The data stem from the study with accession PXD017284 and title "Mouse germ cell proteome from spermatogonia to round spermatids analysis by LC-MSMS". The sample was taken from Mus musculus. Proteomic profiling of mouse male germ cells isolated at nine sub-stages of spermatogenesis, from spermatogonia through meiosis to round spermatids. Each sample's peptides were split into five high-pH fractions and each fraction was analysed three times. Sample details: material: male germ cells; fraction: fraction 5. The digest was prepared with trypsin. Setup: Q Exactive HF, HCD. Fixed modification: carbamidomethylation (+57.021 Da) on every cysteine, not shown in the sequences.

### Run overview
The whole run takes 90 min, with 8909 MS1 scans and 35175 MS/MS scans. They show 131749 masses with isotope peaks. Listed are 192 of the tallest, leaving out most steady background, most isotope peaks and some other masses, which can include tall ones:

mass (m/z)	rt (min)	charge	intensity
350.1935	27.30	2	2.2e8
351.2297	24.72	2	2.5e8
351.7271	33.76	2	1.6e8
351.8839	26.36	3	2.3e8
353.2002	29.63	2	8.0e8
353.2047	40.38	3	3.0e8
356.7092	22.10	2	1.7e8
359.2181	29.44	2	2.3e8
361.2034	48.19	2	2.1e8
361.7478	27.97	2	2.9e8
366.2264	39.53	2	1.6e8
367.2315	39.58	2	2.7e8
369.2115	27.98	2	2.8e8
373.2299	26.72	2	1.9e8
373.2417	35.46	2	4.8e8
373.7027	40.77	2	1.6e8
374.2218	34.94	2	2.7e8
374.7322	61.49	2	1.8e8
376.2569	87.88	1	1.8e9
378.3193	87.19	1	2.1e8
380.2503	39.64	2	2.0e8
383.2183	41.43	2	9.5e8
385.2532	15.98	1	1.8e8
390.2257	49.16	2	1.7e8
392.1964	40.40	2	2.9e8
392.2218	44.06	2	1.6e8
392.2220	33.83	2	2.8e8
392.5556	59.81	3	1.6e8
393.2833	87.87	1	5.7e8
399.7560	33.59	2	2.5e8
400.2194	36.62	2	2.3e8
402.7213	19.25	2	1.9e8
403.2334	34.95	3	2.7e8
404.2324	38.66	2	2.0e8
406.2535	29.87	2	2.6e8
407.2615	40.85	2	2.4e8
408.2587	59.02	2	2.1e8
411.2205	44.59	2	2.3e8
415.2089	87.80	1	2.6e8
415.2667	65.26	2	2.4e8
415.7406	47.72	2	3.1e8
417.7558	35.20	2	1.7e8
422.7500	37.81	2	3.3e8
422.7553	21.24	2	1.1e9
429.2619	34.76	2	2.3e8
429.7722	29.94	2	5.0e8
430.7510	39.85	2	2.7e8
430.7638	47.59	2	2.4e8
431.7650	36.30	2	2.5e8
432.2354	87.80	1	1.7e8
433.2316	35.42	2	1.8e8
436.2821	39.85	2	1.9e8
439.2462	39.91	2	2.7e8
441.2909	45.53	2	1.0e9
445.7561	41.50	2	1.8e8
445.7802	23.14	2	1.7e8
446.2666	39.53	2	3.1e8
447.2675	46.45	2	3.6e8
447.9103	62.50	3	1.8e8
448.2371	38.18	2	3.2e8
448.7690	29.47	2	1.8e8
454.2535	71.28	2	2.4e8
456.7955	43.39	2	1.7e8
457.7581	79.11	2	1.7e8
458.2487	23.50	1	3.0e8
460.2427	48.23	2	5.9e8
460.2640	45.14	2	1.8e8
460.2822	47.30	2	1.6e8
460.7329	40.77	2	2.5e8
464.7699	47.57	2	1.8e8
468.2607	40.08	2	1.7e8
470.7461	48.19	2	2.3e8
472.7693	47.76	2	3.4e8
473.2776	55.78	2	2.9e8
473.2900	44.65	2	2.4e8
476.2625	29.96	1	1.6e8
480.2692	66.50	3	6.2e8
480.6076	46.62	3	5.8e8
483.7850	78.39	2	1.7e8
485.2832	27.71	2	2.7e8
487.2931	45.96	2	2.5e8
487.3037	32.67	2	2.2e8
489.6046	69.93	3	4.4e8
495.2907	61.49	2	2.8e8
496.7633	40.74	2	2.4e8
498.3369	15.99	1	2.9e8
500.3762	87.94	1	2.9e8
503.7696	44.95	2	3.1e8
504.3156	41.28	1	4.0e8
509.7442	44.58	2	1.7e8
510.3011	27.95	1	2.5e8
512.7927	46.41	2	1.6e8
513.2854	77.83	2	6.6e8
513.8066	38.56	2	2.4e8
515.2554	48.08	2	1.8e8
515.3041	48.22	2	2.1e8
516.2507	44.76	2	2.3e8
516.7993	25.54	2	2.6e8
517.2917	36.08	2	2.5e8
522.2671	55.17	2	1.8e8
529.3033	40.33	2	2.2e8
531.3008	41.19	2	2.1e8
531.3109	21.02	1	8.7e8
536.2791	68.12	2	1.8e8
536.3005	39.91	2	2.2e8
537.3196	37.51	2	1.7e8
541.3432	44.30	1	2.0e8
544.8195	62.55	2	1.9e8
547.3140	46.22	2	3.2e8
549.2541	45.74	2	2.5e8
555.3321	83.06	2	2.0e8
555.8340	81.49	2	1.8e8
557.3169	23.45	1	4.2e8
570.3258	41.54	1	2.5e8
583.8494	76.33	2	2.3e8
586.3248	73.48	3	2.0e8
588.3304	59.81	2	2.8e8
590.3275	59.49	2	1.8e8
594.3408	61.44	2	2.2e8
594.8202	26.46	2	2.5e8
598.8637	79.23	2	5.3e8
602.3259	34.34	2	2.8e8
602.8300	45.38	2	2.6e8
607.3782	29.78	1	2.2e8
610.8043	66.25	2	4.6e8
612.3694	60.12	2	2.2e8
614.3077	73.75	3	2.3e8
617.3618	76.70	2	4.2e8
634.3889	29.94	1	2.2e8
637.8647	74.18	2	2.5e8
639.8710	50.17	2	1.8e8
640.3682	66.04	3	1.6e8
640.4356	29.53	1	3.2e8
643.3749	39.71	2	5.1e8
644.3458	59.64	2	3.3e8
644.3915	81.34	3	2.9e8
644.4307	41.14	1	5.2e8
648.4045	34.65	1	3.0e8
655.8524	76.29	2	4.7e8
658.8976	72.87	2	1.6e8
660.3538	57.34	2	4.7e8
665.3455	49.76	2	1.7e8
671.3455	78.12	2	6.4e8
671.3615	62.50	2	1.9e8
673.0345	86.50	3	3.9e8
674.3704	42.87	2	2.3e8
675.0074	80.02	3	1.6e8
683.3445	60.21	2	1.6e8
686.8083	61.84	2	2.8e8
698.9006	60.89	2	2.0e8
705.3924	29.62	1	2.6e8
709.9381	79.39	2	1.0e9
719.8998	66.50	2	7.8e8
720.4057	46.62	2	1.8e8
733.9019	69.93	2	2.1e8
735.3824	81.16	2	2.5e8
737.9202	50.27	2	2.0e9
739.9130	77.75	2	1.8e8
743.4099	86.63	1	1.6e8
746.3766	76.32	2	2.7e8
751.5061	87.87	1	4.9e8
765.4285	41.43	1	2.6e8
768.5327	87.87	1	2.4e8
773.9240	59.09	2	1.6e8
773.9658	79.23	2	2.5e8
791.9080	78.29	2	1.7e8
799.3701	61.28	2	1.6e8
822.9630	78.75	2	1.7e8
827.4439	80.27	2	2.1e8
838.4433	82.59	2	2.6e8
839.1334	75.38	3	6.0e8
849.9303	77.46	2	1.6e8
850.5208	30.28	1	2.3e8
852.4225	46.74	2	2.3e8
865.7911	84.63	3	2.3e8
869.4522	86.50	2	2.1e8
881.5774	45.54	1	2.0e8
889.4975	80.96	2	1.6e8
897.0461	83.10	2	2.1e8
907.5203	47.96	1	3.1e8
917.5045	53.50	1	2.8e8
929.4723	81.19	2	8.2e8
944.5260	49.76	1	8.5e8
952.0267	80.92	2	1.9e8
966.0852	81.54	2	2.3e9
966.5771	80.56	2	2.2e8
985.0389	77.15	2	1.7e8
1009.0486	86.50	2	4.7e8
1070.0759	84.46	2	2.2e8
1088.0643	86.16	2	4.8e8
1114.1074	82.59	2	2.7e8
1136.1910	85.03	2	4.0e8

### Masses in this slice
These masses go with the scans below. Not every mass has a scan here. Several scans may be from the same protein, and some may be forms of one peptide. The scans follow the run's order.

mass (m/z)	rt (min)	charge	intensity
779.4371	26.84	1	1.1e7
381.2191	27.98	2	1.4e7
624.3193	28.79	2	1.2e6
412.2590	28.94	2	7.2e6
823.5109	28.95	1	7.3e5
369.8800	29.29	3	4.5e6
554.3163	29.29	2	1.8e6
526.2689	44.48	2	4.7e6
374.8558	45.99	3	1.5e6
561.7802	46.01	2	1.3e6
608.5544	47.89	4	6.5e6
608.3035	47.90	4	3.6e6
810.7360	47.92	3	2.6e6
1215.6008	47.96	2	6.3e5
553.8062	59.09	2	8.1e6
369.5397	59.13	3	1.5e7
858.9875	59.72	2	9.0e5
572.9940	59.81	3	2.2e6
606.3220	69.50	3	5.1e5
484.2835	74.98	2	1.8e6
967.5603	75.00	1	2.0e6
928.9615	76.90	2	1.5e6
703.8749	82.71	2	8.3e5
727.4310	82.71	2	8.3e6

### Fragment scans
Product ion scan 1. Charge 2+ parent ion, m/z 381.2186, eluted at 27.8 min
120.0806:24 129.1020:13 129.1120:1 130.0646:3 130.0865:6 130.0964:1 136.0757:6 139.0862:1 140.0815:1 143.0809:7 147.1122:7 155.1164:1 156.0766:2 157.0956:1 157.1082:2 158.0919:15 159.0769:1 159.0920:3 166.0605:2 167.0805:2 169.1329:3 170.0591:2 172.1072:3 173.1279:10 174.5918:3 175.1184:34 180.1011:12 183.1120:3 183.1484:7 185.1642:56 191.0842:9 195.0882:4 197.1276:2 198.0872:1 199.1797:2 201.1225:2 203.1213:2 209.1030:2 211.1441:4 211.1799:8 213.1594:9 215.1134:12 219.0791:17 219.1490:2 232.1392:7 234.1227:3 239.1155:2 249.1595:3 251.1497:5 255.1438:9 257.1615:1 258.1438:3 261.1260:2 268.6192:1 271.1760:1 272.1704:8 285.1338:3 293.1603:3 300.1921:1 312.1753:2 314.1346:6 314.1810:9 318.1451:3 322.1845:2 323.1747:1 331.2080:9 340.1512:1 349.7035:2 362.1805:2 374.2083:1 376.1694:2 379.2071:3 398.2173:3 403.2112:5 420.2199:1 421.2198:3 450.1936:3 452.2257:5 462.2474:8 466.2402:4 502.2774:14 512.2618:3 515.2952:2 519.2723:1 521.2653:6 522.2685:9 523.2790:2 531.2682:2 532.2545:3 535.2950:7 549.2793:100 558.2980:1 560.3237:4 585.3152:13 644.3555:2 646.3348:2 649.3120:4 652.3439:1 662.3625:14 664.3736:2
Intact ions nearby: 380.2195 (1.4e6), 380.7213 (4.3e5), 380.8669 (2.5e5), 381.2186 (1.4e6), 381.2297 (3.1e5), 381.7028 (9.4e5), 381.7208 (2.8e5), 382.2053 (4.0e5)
Labelled peaks: 175.1184 = y(1) +R | 232.1392 = y(2) +G | 331.2080 = y(3) +V | 462.2474 = y(4) +M | 549.2793 = y(5) +S | 662.3625 = y(6) +I | 213.1594 = b(2) +VI | 300.1921 = b(3) +S | 157.1082 = y(1)-H2O | 158.0919 = y(1)-NH3 | 215.1134 = y(2)-NH3 | 314.1810 = y(3)-NH3 | 531.2682 = y(5)-H2O | 532.2545 = y(5)-NH3 | 644.3555 = y(6)-H2O | 323.1747 = y(6)-NH3²⁺ | 185.1642 = a(2) | 129.1020 = internal VG-CO | 157.0956 = internal VG | 173.1279 = internal IS-CO | 183.1120 = internal IS-H2O | 191.0842 = internal SM-CO | 201.1225 = internal IS | 219.0791 = internal SM | 318.1451 = internal SMV | 129.1120 = imm(R)
Shortlist:
- VISMVGR | high

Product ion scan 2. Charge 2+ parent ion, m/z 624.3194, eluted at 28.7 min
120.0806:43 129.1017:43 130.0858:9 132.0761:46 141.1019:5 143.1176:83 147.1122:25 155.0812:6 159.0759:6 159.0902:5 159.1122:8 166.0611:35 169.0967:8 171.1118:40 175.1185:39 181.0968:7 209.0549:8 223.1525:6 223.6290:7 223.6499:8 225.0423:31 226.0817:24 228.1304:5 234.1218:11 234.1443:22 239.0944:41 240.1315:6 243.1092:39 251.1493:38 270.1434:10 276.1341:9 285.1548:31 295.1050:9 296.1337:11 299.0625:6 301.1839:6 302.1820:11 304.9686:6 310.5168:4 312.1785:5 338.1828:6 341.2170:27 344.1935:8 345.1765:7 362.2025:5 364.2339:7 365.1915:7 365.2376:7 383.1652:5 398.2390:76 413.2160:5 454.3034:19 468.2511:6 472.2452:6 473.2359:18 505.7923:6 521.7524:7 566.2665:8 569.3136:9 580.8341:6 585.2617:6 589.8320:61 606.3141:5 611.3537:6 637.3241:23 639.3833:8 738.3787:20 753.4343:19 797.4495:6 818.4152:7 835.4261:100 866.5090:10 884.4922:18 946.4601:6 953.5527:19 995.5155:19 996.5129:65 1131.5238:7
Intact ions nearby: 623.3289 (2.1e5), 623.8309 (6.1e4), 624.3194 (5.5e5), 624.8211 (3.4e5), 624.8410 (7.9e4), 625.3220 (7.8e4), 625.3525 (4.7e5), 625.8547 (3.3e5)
Labelled peaks: 147.1122 = y(1) +K | 234.1443 = y(2) +S | 362.2025 = y(3) +Q | 637.3241 = y(5) +FQ | 738.3787 = y(6) +T | 835.4261 = y(7) +P | 171.1118 = b(2) +GL | 285.1548 = b(3) +N | 413.2160 = b(4) +Q | 129.1017 = y(1)-H2O | 130.0858 = y(1)-NH3 | 344.1935 = y(3)-H2O | 345.1765 = y(3)-NH3 | 472.2452 = y(4)-H2O | 473.2359 = y(4)-NH3 | 946.4601 = y(8)-NH3 | 143.1176 = a(2) | 120.0806 = imm(F)
Shortlist:
- GLNQPTFQQSK | high

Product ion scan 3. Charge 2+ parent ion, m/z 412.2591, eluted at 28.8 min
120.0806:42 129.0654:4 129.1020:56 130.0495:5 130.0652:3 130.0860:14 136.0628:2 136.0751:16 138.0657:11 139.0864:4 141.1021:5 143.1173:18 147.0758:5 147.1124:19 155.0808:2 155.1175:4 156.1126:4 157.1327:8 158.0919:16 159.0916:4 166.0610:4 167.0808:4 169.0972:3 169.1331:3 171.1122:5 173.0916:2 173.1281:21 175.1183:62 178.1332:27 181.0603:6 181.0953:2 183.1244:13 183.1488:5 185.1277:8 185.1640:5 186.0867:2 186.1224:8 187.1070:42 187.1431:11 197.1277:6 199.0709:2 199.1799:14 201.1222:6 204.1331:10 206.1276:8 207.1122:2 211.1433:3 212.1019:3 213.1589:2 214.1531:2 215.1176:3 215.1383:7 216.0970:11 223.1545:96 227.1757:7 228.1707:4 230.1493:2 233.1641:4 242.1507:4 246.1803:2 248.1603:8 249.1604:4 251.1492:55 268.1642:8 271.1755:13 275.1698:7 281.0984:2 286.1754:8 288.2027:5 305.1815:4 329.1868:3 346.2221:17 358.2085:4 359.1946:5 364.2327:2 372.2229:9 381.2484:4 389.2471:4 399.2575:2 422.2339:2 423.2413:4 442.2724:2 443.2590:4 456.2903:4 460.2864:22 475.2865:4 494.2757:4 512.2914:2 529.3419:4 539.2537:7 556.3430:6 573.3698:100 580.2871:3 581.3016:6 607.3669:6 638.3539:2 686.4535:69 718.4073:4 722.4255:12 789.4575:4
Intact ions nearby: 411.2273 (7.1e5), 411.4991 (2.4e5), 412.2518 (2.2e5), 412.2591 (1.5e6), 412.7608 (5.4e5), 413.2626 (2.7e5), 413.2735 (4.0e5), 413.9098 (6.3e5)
Labelled peaks: 175.1183 = y(1) +R | 288.2027 = y(2) +L | 389.2471 = y(3) +T | 460.2864 = y(4) +A | 573.3698 = y(5) +L | 686.4535 = y(6) +L | 251.1492 = b(2) +HL | 364.2327 = b(3) +L | 158.0919 = y(1)-NH3 | 271.1755 = y(2)-NH3 | 372.2229 = y(3)-NH3 | 442.2724 = y(4)-H2O | 443.2590 = y(4)-NH3 | 556.3430 = y(5)-NH3 | 346.2221 = b(3)-H2O | 223.1545 = a(2) | 155.0808 = internal AT-H2O | 157.1327 = internal LA-CO | 173.0916 = internal AT | 185.1277 = internal LA | 187.1431 = internal TL-CO | 197.1277 = internal TL-H2O | 199.1799 = internal LL-CO | 215.1383 = internal TL | 227.1757 = internal LL | 268.1642 = internal LAT-H2O | 286.1754 = internal LAT | 399.2575 = internal LLAT
Shortlist:
- HLLATLR | high

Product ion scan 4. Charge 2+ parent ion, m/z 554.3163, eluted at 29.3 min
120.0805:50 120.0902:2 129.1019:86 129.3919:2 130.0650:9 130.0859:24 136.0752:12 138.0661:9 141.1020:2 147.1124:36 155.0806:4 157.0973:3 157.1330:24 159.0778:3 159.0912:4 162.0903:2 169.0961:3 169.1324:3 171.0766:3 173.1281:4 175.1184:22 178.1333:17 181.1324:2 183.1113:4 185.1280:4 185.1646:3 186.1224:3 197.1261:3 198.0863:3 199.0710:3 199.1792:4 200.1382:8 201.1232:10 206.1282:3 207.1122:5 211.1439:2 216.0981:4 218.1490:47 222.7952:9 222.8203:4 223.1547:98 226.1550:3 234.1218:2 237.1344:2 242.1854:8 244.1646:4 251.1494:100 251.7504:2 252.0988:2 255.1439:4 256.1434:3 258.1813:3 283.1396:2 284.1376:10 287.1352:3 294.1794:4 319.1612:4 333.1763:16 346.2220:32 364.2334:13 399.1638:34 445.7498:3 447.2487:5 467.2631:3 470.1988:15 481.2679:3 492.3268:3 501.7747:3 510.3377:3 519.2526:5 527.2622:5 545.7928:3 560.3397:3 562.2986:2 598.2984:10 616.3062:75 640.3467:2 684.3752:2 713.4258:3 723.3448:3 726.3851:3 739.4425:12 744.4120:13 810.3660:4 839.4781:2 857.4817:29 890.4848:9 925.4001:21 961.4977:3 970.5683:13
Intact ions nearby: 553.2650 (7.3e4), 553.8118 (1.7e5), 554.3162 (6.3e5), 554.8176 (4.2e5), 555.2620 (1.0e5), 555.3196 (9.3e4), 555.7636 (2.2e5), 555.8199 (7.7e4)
Labelled peaks: 147.1124 = y(1) +K | 218.1490 = y(2) +A | 333.1763 = y(3) +D | 519.2526 = y(4) +W | 616.3062 = y(5) +P | 857.4817 = y(7) +LK | 970.5683 = y(8) +L | 251.1494 = b(2) +HL | 364.2334 = b(3) +L | 492.3268 = b(4) +K | 890.4848 = b(7) +PWD | 445.7498 = b(7)²⁺ | 481.2679 = b(8)²⁺ +A | 129.1019 = y(1)-H2O | 130.0859 = y(1)-NH3 | 200.1382 = y(2)-H2O | 201.1232 = y(2)-NH3 | 598.2984 = y(5)-H2O | 726.3851 = y(6)-H2O | 839.4781 = y(7)-H2O | 346.2220 = b(3)-H2O | 223.1547 = a(2) | 226.1550 = internal KP | 242.1854 = internal LK | 256.1434 = internal PW-CO | 284.1376 = internal PW | 399.1638 = internal PWD | 470.1988 = internal PWDA | 527.2622 = internal KPWD | 159.0912 = imm(W)
Shortlist:
- HLLKPWDAK | high

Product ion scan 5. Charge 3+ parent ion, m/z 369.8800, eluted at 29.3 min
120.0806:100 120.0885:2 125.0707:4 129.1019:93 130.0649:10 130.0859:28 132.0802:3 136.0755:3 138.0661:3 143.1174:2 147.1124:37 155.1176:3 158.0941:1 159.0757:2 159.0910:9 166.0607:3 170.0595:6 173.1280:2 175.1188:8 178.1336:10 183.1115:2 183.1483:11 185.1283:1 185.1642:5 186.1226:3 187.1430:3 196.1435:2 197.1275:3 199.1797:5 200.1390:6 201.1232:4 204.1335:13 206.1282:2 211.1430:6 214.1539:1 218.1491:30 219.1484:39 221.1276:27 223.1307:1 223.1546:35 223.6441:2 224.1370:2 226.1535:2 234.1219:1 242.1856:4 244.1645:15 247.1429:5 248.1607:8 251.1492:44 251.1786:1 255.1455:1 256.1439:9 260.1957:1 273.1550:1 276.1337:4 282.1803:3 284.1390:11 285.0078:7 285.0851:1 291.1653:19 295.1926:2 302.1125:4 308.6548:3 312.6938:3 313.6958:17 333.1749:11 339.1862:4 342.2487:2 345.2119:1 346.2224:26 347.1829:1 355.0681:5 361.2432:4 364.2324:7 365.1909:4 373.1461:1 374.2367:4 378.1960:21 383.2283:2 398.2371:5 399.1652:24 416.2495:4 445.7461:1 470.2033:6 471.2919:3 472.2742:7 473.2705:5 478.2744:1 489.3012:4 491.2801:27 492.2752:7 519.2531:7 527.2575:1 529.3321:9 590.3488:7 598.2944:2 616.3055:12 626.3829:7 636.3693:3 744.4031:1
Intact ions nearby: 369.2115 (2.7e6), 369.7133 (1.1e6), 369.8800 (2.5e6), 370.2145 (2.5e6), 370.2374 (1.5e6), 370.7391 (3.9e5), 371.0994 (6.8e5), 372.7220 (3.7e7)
The same neutral mass as scan 4, at another charge and at about the same time. Recurring here: scan 4's b(2), b(3), b(7)²⁺, y(1), y(2), y(3), y(4) and y(5).
Labelled peaks: 147.1124 = y(1) +K | 218.1491 = y(2) +A | 333.1749 = y(3) +D | 519.2531 = y(4) +W | 616.3055 = y(5) +P | 308.6548 = y(5)²⁺ | 744.4031 = y(6) +K | 251.1492 = b(2) +HL | 364.2324 = b(3) +L | 295.1926 = b(5)²⁺ +KP | 445.7461 = b(7)²⁺ +WD | 129.1019 = y(1)-H2O | 130.0859 = y(1)-NH3 | 200.1390 = y(2)-H2O | 201.1232 = y(2)-NH3 | 598.2944 = y(5)-H2O | 346.2224 = b(3)-H2O | 223.1546 = a(2) | 373.1461 = internal WDA | 399.1652 = internal PWD | 470.2033 = internal PWDA | 527.2575 = internal KPWD | 159.0910 = imm(W)
Shortlist:
- HLLKPWDAK | high

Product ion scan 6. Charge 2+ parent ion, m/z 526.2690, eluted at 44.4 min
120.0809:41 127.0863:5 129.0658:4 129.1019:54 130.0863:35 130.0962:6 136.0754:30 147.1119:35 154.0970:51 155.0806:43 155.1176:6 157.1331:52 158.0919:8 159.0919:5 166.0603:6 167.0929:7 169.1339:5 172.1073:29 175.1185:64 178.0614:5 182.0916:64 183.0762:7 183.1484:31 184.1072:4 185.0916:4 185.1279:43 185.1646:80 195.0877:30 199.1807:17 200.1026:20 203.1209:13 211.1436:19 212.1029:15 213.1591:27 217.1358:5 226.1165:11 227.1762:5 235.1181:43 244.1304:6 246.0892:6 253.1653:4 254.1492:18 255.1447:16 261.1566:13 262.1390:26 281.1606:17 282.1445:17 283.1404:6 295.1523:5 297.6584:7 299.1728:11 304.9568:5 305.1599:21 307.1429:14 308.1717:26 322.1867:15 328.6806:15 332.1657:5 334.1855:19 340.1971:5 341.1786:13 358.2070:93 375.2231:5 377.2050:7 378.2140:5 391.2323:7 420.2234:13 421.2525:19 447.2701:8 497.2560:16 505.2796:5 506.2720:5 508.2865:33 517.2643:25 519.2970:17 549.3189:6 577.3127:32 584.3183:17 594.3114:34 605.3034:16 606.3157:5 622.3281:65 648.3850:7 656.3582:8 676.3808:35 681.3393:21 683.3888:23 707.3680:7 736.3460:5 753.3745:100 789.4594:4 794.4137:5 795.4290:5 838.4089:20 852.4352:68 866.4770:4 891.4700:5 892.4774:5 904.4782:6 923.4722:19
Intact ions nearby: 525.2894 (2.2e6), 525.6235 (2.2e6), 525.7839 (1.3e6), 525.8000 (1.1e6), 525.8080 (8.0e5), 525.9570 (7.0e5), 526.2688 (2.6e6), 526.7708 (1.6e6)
Labelled peaks: 175.1185 = y(1) +R | 322.1867 = y(2) +F | 421.2525 = y(3) +V | 508.2865 = y(4) +S | 622.3281 = y(5) +N | 753.3745 = y(6) +M | 852.4352 = y(7) +V | 923.4722 = y(8) +A | 200.1026 = b(2) +QA | 299.1728 = b(3) +V | 158.0919 = y(1)-NH3 | 305.1599 = y(2)-NH3 | 605.3034 = y(5)-NH3 | 736.3460 = y(6)-NH3 | 182.0916 = b(2)-H2O | 183.0762 = b(2)-NH3 | 281.1606 = b(3)-H2O | 282.1445 = b(3)-NH3 | 172.1073 = a(2) | 517.2643 = prec-H2O²⁺ | 120.0809 = imm(F)
Shortlist:
- QAVMNSVFR | high
Probably co-isolated: GHLLYVPLSPGQHR (3+, m/z 525.29): 195.0877 = b(2) | 308.1717 = b(3) | 497.2560 = y(4) | 584.3183 = b(5) | 594.3114 = y(5) | 681.3393 = y(6) | 683.3888 = b(6)

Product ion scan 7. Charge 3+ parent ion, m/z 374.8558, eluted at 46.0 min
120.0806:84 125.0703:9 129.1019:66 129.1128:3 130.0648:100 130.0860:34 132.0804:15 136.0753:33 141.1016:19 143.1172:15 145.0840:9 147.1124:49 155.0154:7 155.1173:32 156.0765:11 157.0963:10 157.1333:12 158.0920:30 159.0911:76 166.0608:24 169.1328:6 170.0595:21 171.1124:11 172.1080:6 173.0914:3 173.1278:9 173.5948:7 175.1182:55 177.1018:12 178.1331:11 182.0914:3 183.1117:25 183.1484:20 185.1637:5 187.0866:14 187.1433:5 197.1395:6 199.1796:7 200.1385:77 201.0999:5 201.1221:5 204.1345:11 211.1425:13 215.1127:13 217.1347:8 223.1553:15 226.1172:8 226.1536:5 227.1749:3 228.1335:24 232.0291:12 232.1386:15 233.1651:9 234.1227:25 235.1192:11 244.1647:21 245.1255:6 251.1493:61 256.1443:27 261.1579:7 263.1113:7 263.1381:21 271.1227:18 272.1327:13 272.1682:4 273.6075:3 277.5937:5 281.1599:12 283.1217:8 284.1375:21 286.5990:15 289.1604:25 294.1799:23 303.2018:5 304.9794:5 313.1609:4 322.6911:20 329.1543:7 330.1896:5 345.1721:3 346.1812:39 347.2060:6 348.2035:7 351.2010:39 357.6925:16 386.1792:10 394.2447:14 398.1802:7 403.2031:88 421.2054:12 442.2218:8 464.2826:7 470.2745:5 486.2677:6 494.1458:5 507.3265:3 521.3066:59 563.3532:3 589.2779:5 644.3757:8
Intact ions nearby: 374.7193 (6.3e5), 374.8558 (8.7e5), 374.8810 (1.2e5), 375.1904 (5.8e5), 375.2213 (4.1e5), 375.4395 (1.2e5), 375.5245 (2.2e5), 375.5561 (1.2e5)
Labelled peaks: 175.1182 = y(1) +R | 232.1386 = y(2) +G | 289.1604 = y(3) +G | 145.0840 = y(3)²⁺ | 346.1812 = y(4) +G | 173.5948 = y(4)²⁺ | 403.2031 = y(5) +G | 589.2779 = y(6) +W | 251.1493 = b(2) +LH | 348.2035 = b(3) +P | 158.0920 = y(1)-NH3 | 215.1127 = y(2)-NH3 | 272.1327 = y(3)-NH3 | 329.1543 = y(4)-NH3 | 386.1792 = y(5)-NH3 | 330.1896 = b(3)-H2O | 223.1553 = a(2) | 129.1128 = imm(R) | 159.0911 = imm(W)
Shortlist:
- LHPWWGGGGR | high

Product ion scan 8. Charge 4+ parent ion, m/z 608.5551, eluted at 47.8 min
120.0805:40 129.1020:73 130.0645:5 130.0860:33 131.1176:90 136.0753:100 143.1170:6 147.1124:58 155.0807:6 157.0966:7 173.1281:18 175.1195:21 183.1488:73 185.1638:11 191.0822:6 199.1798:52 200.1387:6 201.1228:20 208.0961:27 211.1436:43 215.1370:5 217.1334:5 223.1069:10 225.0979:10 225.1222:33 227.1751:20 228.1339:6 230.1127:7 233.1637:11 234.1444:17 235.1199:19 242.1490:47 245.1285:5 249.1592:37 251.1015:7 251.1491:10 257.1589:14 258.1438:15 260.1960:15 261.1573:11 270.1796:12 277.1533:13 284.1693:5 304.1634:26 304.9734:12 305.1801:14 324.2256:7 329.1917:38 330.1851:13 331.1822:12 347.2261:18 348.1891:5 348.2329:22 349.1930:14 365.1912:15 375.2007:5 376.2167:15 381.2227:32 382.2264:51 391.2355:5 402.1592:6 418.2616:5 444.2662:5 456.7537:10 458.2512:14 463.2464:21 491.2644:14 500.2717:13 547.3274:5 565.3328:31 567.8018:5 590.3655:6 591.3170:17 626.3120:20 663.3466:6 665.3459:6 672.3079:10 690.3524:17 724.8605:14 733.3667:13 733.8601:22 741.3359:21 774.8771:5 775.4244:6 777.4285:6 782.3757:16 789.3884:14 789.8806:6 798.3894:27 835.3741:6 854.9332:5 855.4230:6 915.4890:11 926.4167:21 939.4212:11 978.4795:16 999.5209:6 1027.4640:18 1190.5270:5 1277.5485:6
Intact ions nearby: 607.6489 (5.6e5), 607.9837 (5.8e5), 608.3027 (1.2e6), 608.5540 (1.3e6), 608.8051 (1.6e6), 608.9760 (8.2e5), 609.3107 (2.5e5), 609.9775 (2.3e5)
Labelled peaks: 147.1124 = y(1) +K | 376.2167 = y(3) +TQ | 463.2464 = y(4) +S | 626.3120 = y(5) +Y | 741.3359 = y(6) +D | 926.4167 = y(8) +GQ | 1027.4640 = y(9) +T | 1190.5270 = y(10) +Y | 1277.5485 = y(11) +S | 242.1490 = b(2) +LQ | 129.1020 = y(1)-H2O | 130.0860 = y(1)-NH3 | 257.1589 = y(2)-H2O | 258.1438 = y(2)-NH3 | 225.1222 = b(2)-NH3 | 324.2256 = internal PLL | 365.1912 = internal LNH | 402.1592 = internal TGQD | 136.0753 = imm(Y)
Shortlist:
- LQPLLNHLSHSYTGQDYSTQK as its M+1 isotope | high

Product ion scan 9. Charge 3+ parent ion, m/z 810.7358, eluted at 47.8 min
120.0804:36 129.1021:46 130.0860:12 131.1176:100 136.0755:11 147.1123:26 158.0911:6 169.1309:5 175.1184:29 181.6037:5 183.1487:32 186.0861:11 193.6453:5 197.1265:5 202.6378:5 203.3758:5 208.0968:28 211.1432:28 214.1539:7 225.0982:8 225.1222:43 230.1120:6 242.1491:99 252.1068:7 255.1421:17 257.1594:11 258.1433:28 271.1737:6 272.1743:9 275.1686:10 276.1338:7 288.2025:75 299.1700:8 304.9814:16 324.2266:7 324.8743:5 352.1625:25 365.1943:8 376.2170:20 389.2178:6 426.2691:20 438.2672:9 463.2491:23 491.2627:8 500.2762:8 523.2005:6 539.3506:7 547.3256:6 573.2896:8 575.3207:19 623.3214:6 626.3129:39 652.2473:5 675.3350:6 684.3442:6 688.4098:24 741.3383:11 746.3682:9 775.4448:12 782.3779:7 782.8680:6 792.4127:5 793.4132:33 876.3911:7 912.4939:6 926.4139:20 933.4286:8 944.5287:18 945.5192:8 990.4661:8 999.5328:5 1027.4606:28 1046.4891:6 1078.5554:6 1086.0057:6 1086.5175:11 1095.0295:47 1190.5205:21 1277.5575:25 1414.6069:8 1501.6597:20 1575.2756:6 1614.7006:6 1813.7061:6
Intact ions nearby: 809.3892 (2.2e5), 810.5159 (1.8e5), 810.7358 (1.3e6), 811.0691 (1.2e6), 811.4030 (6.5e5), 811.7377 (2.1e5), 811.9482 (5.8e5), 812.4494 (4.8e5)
Labelled peaks: 147.1123 = y(1) +K | 275.1686 = y(2) +Q | 376.2170 = y(3) +T | 463.2491 = y(4) +S | 626.3129 = y(5) +Y | 741.3383 = y(6) +D | 926.4139 = y(8) +GQ | 1027.4606 = y(9) +T | 1190.5205 = y(10) +Y | 1277.5575 = y(11) +S | 1414.6069 = y(12) +H | 1501.6597 = y(13) +S | 876.3911 = y(15)²⁺ +HL | 933.4286 = y(16)²⁺ +N | 1046.4891 = y(18)²⁺ +LL | 1095.0295 = y(19)²⁺ +P | 242.1491 = b(2) +LQ | 129.1021 = y(1)-H2O | 130.0860 = y(1)-NH3 | 257.1594 = y(2)-H2O | 258.1433 = y(2)-NH3 | 1086.0057 = y(19)-H2O²⁺ | 1086.5175 = y(19)-NH3²⁺ | 225.1222 = b(2)-NH3 | 500.2762 = b(9)-NH3²⁺ | 214.1539 = a(2) | 324.2266 = internal PLL | 365.1943 = internal LNH | 438.2672 = internal PLLN | 688.4098 = internal PLLNHL | 136.0755 = imm(Y)
Shortlist:
- LQPLLNHLSHSYTGQDYSTQK | high

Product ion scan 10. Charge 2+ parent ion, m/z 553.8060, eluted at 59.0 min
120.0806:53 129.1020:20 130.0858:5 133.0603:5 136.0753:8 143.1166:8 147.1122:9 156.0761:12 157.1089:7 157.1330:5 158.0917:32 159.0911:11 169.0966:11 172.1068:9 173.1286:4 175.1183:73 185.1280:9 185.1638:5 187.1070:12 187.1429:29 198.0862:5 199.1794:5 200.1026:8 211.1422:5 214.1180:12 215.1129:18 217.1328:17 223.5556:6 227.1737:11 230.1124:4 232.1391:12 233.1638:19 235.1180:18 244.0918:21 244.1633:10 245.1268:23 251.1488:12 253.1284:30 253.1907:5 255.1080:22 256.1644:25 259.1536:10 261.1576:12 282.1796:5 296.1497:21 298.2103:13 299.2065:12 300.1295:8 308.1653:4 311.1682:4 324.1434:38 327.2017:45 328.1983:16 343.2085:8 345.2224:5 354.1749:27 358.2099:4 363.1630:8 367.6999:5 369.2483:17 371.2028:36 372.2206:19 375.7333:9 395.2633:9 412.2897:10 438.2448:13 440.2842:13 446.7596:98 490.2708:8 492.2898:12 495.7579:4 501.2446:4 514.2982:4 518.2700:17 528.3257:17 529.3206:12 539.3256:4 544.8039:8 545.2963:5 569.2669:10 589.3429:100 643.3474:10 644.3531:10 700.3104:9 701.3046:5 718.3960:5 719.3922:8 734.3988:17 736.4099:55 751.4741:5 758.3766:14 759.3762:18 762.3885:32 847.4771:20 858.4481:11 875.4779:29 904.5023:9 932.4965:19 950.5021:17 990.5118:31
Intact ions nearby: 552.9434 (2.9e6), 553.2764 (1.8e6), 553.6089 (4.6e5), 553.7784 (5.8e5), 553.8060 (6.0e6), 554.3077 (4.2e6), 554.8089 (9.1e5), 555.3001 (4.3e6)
Labelled peaks: 175.1183 = y(1) +R | 232.1391 = y(2) +G | 345.2224 = y(3) +L | 492.2898 = y(4) +F | 589.3429 = y(5) +P | 736.4099 = y(6) +F | 446.7596 = y(7)²⁺ +R | 371.2028 = b(3) +VDR | 518.2700 = b(4) +F | 308.1653 = b(5)²⁺ +P | 762.3885 = b(6) +F | 875.4779 = b(7) +L | 438.2448 = b(7)²⁺ | 932.4965 = b(8) +G | 157.1089 = y(1)-H2O | 158.0917 = y(1)-NH3 | 215.1129 = y(2)-NH3 | 328.1983 = y(3)-NH3 | 719.3922 = y(6)-NH3 | 990.5118 = y(8)-NH3 | 495.7579 = y(8)-NH3²⁺ | 354.1749 = b(3)-NH3 | 501.2446 = b(4)-NH3 | 858.4481 = b(7)-NH3 | 187.1070 = a(2) | 343.2085 = a(3) | 734.3988 = a(6) | 847.4771 = a(7) | 904.5023 = a(8) | 544.8039 = prec-H2O²⁺ | 545.2963 = prec-NH3²⁺ | 217.1328 = internal FP-CO | 233.1638 = internal FL-CO | 245.1268 = internal FP | 261.1576 = internal FL | 358.2099 = internal PFL | 120.0806 = imm(F)
Shortlist:
- VDRFPFLGR | high

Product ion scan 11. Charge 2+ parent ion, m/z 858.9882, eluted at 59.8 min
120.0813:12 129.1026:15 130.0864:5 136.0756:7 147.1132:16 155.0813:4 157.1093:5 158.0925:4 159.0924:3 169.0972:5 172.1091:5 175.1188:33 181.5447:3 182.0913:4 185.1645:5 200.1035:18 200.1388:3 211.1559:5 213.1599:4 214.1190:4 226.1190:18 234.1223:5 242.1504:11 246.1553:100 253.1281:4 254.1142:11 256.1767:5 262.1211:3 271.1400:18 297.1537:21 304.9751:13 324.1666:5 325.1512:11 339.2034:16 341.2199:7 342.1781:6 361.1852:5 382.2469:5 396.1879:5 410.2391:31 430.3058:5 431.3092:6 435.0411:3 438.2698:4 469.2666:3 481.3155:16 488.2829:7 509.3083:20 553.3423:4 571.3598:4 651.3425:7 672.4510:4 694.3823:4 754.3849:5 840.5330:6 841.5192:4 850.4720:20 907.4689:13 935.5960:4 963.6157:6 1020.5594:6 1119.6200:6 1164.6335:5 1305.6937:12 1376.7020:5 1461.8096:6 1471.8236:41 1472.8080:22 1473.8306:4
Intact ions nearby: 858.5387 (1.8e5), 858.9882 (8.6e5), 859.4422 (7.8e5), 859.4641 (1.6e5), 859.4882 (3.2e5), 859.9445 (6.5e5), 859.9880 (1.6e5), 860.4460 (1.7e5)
Labelled peaks: 175.1188 = y(1) +R | 246.1553 = y(2) +A | 361.1852 = y(3) +D | 754.3849 = y(8) | 1164.6335 = y(12) | 1461.8096 = y(15) +PLS | 256.1767 = b(2) +RV | 553.3423 = b(5) +PLS | 1471.8236 = b(15) | 157.1093 = y(1)-H2O | 158.0925 = y(1)-NH3 | 850.4720 = prec-NH3²⁺ | 226.1190 = internal PAG | 297.1537 = internal AGPA | 339.2034 = internal LPAG
Shortlist:
- RVPLSPLSLPAGPADAR | fairly high

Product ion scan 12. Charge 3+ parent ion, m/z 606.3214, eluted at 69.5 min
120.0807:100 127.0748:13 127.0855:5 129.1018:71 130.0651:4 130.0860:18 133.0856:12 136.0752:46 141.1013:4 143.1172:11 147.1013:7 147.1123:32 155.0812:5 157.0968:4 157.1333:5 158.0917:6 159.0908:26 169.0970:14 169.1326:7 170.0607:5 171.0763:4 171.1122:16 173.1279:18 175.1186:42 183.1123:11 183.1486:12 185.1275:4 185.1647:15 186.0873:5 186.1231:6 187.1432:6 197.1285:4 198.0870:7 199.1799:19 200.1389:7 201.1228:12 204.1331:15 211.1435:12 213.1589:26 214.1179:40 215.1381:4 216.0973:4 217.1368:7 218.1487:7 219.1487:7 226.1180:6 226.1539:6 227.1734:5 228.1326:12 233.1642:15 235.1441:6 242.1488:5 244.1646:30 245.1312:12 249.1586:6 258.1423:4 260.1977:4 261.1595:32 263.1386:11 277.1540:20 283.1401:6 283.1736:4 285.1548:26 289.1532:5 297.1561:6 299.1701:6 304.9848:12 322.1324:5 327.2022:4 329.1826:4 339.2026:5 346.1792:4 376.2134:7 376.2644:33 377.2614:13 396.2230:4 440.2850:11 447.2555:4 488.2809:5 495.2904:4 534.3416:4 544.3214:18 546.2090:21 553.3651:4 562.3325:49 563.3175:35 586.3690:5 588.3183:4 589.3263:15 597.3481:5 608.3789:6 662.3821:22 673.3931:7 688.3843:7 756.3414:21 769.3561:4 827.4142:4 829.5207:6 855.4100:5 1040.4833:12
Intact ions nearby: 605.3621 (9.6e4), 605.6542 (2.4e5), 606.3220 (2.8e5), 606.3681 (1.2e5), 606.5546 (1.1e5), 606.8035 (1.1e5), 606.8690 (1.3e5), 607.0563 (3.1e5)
Labelled peaks: 175.1186 = y(1) +R | 563.3175 = y(5) | 662.3821 = y(6) +V | 546.2090 = b(4) | 322.1324 = b(5)²⁺ +P | 756.3414 = b(6) +L | 855.4100 = b(7) +V | 1040.4833 = b(9) +AN | 158.0917 = y(1)-NH3 | 827.4142 = a(7)
Shortlist:
- RDNCPLVANLVTSSLR as its M+2 isotope | medium

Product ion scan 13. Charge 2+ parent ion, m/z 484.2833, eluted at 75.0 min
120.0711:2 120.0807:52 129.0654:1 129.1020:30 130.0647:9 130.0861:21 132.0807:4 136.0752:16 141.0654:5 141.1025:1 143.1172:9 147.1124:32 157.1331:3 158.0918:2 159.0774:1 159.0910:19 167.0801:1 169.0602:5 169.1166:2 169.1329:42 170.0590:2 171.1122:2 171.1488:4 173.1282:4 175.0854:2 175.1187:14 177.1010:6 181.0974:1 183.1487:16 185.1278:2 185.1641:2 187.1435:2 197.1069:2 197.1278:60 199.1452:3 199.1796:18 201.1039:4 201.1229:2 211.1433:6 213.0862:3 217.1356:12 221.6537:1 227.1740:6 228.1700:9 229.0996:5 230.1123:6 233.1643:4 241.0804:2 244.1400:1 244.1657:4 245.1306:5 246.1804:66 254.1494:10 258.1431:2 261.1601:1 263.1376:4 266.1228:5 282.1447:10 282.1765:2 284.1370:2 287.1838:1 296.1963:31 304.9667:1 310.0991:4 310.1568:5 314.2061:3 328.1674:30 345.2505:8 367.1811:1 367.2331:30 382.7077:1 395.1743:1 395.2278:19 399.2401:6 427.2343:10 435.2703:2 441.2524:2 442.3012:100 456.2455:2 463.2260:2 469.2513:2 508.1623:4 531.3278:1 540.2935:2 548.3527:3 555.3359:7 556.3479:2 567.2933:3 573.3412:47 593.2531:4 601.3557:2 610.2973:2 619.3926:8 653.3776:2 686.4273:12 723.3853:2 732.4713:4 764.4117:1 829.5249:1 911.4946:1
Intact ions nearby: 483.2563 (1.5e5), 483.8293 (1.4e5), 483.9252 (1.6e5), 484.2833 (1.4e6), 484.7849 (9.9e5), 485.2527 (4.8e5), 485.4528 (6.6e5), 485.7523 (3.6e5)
Labelled peaks: 147.1124 = y(1) +K | 246.1804 = y(2) +V | 345.2505 = y(3) +V | 442.3012 = y(4) +P | 221.6537 = y(4)²⁺ | 573.3412 = y(5) +M | 686.4273 = y(6) +L | 169.0602 = b(2) +(pyro)-QG | 282.1447 = b(3) +L | 395.2278 = b(4) +L | 129.1020 = y(1)-H2O | 130.0861 = y(1)-NH3 | 228.1700 = y(2)-H2O | 141.0654 = a(2) | 254.1494 = a(3) | 367.2331 = a(4) | 296.1963 = internal PVV | 328.1674 = internal MPV | 427.2343 = internal MPVV | 441.2524 = internal LMPV
Shortlist:
- (pyro)-QGLLMPVVK | high

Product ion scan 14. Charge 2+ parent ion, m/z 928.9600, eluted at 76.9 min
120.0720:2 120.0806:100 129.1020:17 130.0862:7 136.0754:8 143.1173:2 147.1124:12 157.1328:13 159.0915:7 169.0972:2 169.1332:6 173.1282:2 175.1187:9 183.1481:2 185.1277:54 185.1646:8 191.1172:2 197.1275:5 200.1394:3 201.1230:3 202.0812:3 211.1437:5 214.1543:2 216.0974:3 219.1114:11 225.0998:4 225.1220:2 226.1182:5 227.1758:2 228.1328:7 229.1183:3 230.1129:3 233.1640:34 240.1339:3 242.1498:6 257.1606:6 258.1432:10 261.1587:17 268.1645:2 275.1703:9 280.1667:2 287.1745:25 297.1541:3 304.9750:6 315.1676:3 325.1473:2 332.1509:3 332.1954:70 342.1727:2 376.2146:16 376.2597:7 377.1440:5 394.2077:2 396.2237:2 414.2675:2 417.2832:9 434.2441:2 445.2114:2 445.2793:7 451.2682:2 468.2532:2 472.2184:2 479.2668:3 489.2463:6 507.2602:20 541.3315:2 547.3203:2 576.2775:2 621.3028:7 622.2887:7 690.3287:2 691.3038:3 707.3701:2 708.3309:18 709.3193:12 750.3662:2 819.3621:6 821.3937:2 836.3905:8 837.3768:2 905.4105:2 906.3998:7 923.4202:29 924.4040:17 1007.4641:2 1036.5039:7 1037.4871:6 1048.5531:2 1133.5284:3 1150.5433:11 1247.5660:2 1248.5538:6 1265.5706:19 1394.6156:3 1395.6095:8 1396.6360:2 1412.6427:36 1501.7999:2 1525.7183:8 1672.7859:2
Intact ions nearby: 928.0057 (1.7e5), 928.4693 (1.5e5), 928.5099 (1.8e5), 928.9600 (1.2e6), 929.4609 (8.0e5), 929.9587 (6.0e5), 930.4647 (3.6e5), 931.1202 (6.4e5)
Labelled peaks: 147.1124 = y(1) +K | 275.1703 = y(2) +Q | 376.2146 = y(3) +T | 507.2602 = y(4) +M | 621.3028 = y(5) +N | 708.3309 = y(6) +S | 836.3905 = y(7) +Q | 923.4202 = y(8) +S | 1036.5039 = y(9) +L | 1150.5433 = y(10) +N | 1265.5706 = y(11) +N(deam) | 1412.6427 = y(12) +F | 1525.7183 = y(13) +I | 1672.7859 = y(14) +F | 185.1277 = b(2) +IA | 332.1954 = b(3) +F | 445.2793 = b(4) +I | 707.3701 = b(6) +FN(deam) | 129.1020 = y(1)-H2O | 130.0862 = y(1)-NH3 | 257.1606 = y(2)-H2O | 258.1432 = y(2)-NH3 | 489.2463 = y(4)-H2O | 690.3287 = y(6)-H2O | 691.3038 = y(6)-NH3 | 819.3621 = y(7)-NH3 | 905.4105 = y(8)-H2O | 906.3998 = y(8)-NH3 | 1133.5284 = y(10)-NH3 | 1247.5660 = y(11)-H2O | 1248.5538 = y(11)-NH3 | 1394.6156 = y(12)-H2O | 1395.6095 = y(12)-NH3 | 157.1328 = a(2) | 417.2832 = a(4) | 173.1282 = internal LS-CO | 191.1172 = internal AF-CO | 200.1394 = internal NL-CO | 201.1230 = internal LS | 202.0812 = internal SN | 216.0974 = internal SQ | 219.1114 = internal AF | 228.1328 = internal NL | 230.1129 = internal TQ | 233.1640 = internal FI-CO | 261.1587 = internal FI | 297.1541 = internal NLS-H2O | 315.1676 = internal NLS | 377.1440 = internal FN(deam)N | 479.2668 = internal AFIF | 120.0806 = imm(F)
Shortlist:
- IAFIFN(deam)NLSQSNMTQK | high

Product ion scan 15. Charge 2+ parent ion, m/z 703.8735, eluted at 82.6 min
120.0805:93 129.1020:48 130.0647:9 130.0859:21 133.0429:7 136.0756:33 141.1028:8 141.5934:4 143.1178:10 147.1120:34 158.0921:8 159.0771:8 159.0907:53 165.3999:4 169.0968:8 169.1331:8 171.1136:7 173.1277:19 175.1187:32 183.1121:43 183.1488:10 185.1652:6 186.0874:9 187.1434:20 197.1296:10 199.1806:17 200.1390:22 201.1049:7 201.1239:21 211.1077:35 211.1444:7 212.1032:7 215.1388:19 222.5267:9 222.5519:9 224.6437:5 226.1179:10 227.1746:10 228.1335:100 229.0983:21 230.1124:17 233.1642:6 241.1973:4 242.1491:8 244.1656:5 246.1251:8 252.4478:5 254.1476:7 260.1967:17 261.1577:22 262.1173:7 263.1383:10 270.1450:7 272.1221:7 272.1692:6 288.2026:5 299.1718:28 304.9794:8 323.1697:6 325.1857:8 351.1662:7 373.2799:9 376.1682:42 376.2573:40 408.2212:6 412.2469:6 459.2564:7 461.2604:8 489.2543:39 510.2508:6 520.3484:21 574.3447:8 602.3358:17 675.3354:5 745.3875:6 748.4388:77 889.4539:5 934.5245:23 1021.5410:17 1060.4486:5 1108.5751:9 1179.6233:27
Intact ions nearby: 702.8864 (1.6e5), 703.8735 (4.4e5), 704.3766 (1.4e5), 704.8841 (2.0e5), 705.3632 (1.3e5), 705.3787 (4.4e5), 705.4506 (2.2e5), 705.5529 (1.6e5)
Labelled peaks: 147.1120 = y(1) +K | 260.1967 = y(2) +L | 373.2799 = y(3) +L | 520.3484 = y(4) +F | 748.4388 = y(6) +PM | 934.5245 = y(7) +W | 1021.5410 = y(8) +S | 1108.5751 = y(9) +S | 1179.6233 = y(10) +A | 228.1335 = b(2) +LN | 299.1718 = b(3) +A | 129.1020 = y(1)-H2O | 130.0859 = y(1)-NH3 | 459.2564 = y(7)-NH3²⁺ | 211.1077 = b(2)-NH3 | 200.1390 = a(2) | 158.0921 = internal NA-CO | 159.0771 = internal AS | 186.0874 = internal NA | 199.1806 = internal LL-CO | 201.1049 = internal PM-CO | 227.1746 = internal LL | 229.0983 = internal PM | 233.1642 = internal FL-CO | 261.1577 = internal FL | 376.1682 = internal PMF | 489.2543 = internal PMFL | 602.3358 = internal PMFLL | 120.0805 = imm(F) | 159.0907 = imm(W)
Shortlist:
- LNASSWPMFLLK | high

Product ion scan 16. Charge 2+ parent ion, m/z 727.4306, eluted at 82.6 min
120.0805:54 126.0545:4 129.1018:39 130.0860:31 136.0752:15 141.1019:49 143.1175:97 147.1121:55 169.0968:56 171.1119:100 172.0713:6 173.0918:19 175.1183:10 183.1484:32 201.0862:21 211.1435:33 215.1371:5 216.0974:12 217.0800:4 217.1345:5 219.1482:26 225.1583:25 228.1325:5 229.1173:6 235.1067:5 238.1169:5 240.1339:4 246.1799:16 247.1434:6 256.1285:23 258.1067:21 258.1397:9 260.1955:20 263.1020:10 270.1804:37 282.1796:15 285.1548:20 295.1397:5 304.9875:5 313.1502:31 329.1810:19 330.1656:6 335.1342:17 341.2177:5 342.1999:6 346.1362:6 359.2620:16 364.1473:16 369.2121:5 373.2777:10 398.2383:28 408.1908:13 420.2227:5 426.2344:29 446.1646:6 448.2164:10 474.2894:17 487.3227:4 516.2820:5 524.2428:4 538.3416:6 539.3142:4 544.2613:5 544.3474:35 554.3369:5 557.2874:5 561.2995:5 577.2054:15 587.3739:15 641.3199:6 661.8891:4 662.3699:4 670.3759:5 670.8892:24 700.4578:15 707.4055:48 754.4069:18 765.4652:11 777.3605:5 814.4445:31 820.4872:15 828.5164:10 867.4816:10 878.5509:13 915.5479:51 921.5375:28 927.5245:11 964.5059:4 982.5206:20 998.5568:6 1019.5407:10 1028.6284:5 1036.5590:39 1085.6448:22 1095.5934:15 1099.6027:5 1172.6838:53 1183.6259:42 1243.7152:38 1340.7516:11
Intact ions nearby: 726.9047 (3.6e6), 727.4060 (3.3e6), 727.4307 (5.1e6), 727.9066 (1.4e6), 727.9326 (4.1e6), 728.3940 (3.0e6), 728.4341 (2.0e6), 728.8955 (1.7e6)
Labelled peaks: 147.1121 = y(1) +K | 246.1799 = y(2) +V | 359.2620 = y(3) +L | 474.2894 = y(4) +D | 587.3739 = y(5) +L | 700.4578 = y(6) +I | 828.5164 = y(7) +Q | 915.5479 = y(8) +S | 1028.6284 = y(9) +I | 1085.6448 = y(10) +G | 1172.6838 = y(11) +S | 1243.7152 = y(12) +A | 670.8892 = y(13)²⁺ +P | 211.1435 = b(2) +IP | 282.1796 = b(3) +A | 369.2121 = b(4) +S | 426.2344 = b(5) +G | 539.3142 = b(6) +I | 754.4069 = b(8) +SQ | 867.4816 = b(9) +I | 1095.5934 = b(11) +LD | 129.1018 = y(1)-H2O | 130.0860 = y(1)-NH3 | 661.8891 = y(13)-H2O²⁺ | 662.3699 = y(13)-NH3²⁺ | 183.1484 = a(2) | 341.2177 = a(4) | 398.2383 = a(5) | 216.0974 = internal ASG | 238.1169 = internal PAS-H2O | 256.1285 = internal PAS | 313.1502 = internal PASG | 329.1810 = internal ISQ | 342.1999 = internal ILD
Shortlist:
- IPASGISQILDLVK | high

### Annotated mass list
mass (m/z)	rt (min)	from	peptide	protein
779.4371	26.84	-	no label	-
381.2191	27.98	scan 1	VISMVGR	Pold1
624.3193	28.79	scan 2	GLNQPTFQQSK	Cnot1
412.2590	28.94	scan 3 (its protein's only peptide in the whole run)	HLLATLR	Rrp8 (rests on one peptide)
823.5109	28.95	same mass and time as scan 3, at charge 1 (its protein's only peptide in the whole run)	HLLATLR	Rrp8 (rests on one peptide)
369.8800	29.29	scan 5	HLLKPWDAK	Crtc2
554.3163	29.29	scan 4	HLLKPWDAK	Crtc2
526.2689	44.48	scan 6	QAVMNSVFR	Rbm7
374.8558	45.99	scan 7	LHPWWGGGGR	Gls
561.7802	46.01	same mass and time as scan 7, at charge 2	LHPWWGGGGR	Gls
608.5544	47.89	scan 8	LQPLLNHLSHSYTGQDYSTQK as its M+1 isotope	Prim2
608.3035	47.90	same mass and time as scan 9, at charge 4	LQPLLNHLSHSYTGQDYSTQK	Prim2
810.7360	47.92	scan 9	LQPLLNHLSHSYTGQDYSTQK	Prim2
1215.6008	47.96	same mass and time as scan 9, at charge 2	LQPLLNHLSHSYTGQDYSTQK	Prim2
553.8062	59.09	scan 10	VDRFPFLGR	Pold1
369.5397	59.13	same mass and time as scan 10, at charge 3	VDRFPFLGR	Pold1
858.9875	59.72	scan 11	RVPLSPLSLPAGPADAR	Crtc2
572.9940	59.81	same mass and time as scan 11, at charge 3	RVPLSPLSLPAGPADAR	Crtc2
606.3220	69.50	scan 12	RDNCPLVANLVTSSLR as its M+2 isotope (uncertain)	Pold1, if the peptide is right
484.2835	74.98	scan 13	(pyro)-QGLLMPVVK	Pold1
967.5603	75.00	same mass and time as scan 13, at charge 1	(pyro)-QGLLMPVVK	Pold1
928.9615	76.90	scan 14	IAFIFN(deam)NLSQSNMTQK	Cnot1
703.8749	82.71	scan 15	LNASSWPMFLLK	Scmh1
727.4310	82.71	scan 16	IPASGISQILDLVK	Prim2

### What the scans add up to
- Scans 1, 10 and 13: 3 peptides of DNA polymerase delta catalytic subunit (Pold1, P52431). These scans cover residues 413-421, 446-452 and 564-572 of its 1105 residues. Scan 12 may belong here too.
- Scans 2 and 14: 2 peptides of CCR4-NOT transcription complex subunit 1 (Cnot1, Q6ZQ08). These scans cover residues 812-822 and 1098-1113 of its 2375 residues.
- Scans 4, 5 and 11: 2 peptides of CREB-regulated transcription coactivator 2 (Crtc2, Q3U182). These scans cover residues 226-234 and 430-446 of its 692 residues.
- Scans 8, 9 and 16: 2 peptides of DNA primase large subunit (Prim2, P33610). These scans cover residues 246-266 and 403-416 of its 505 residues.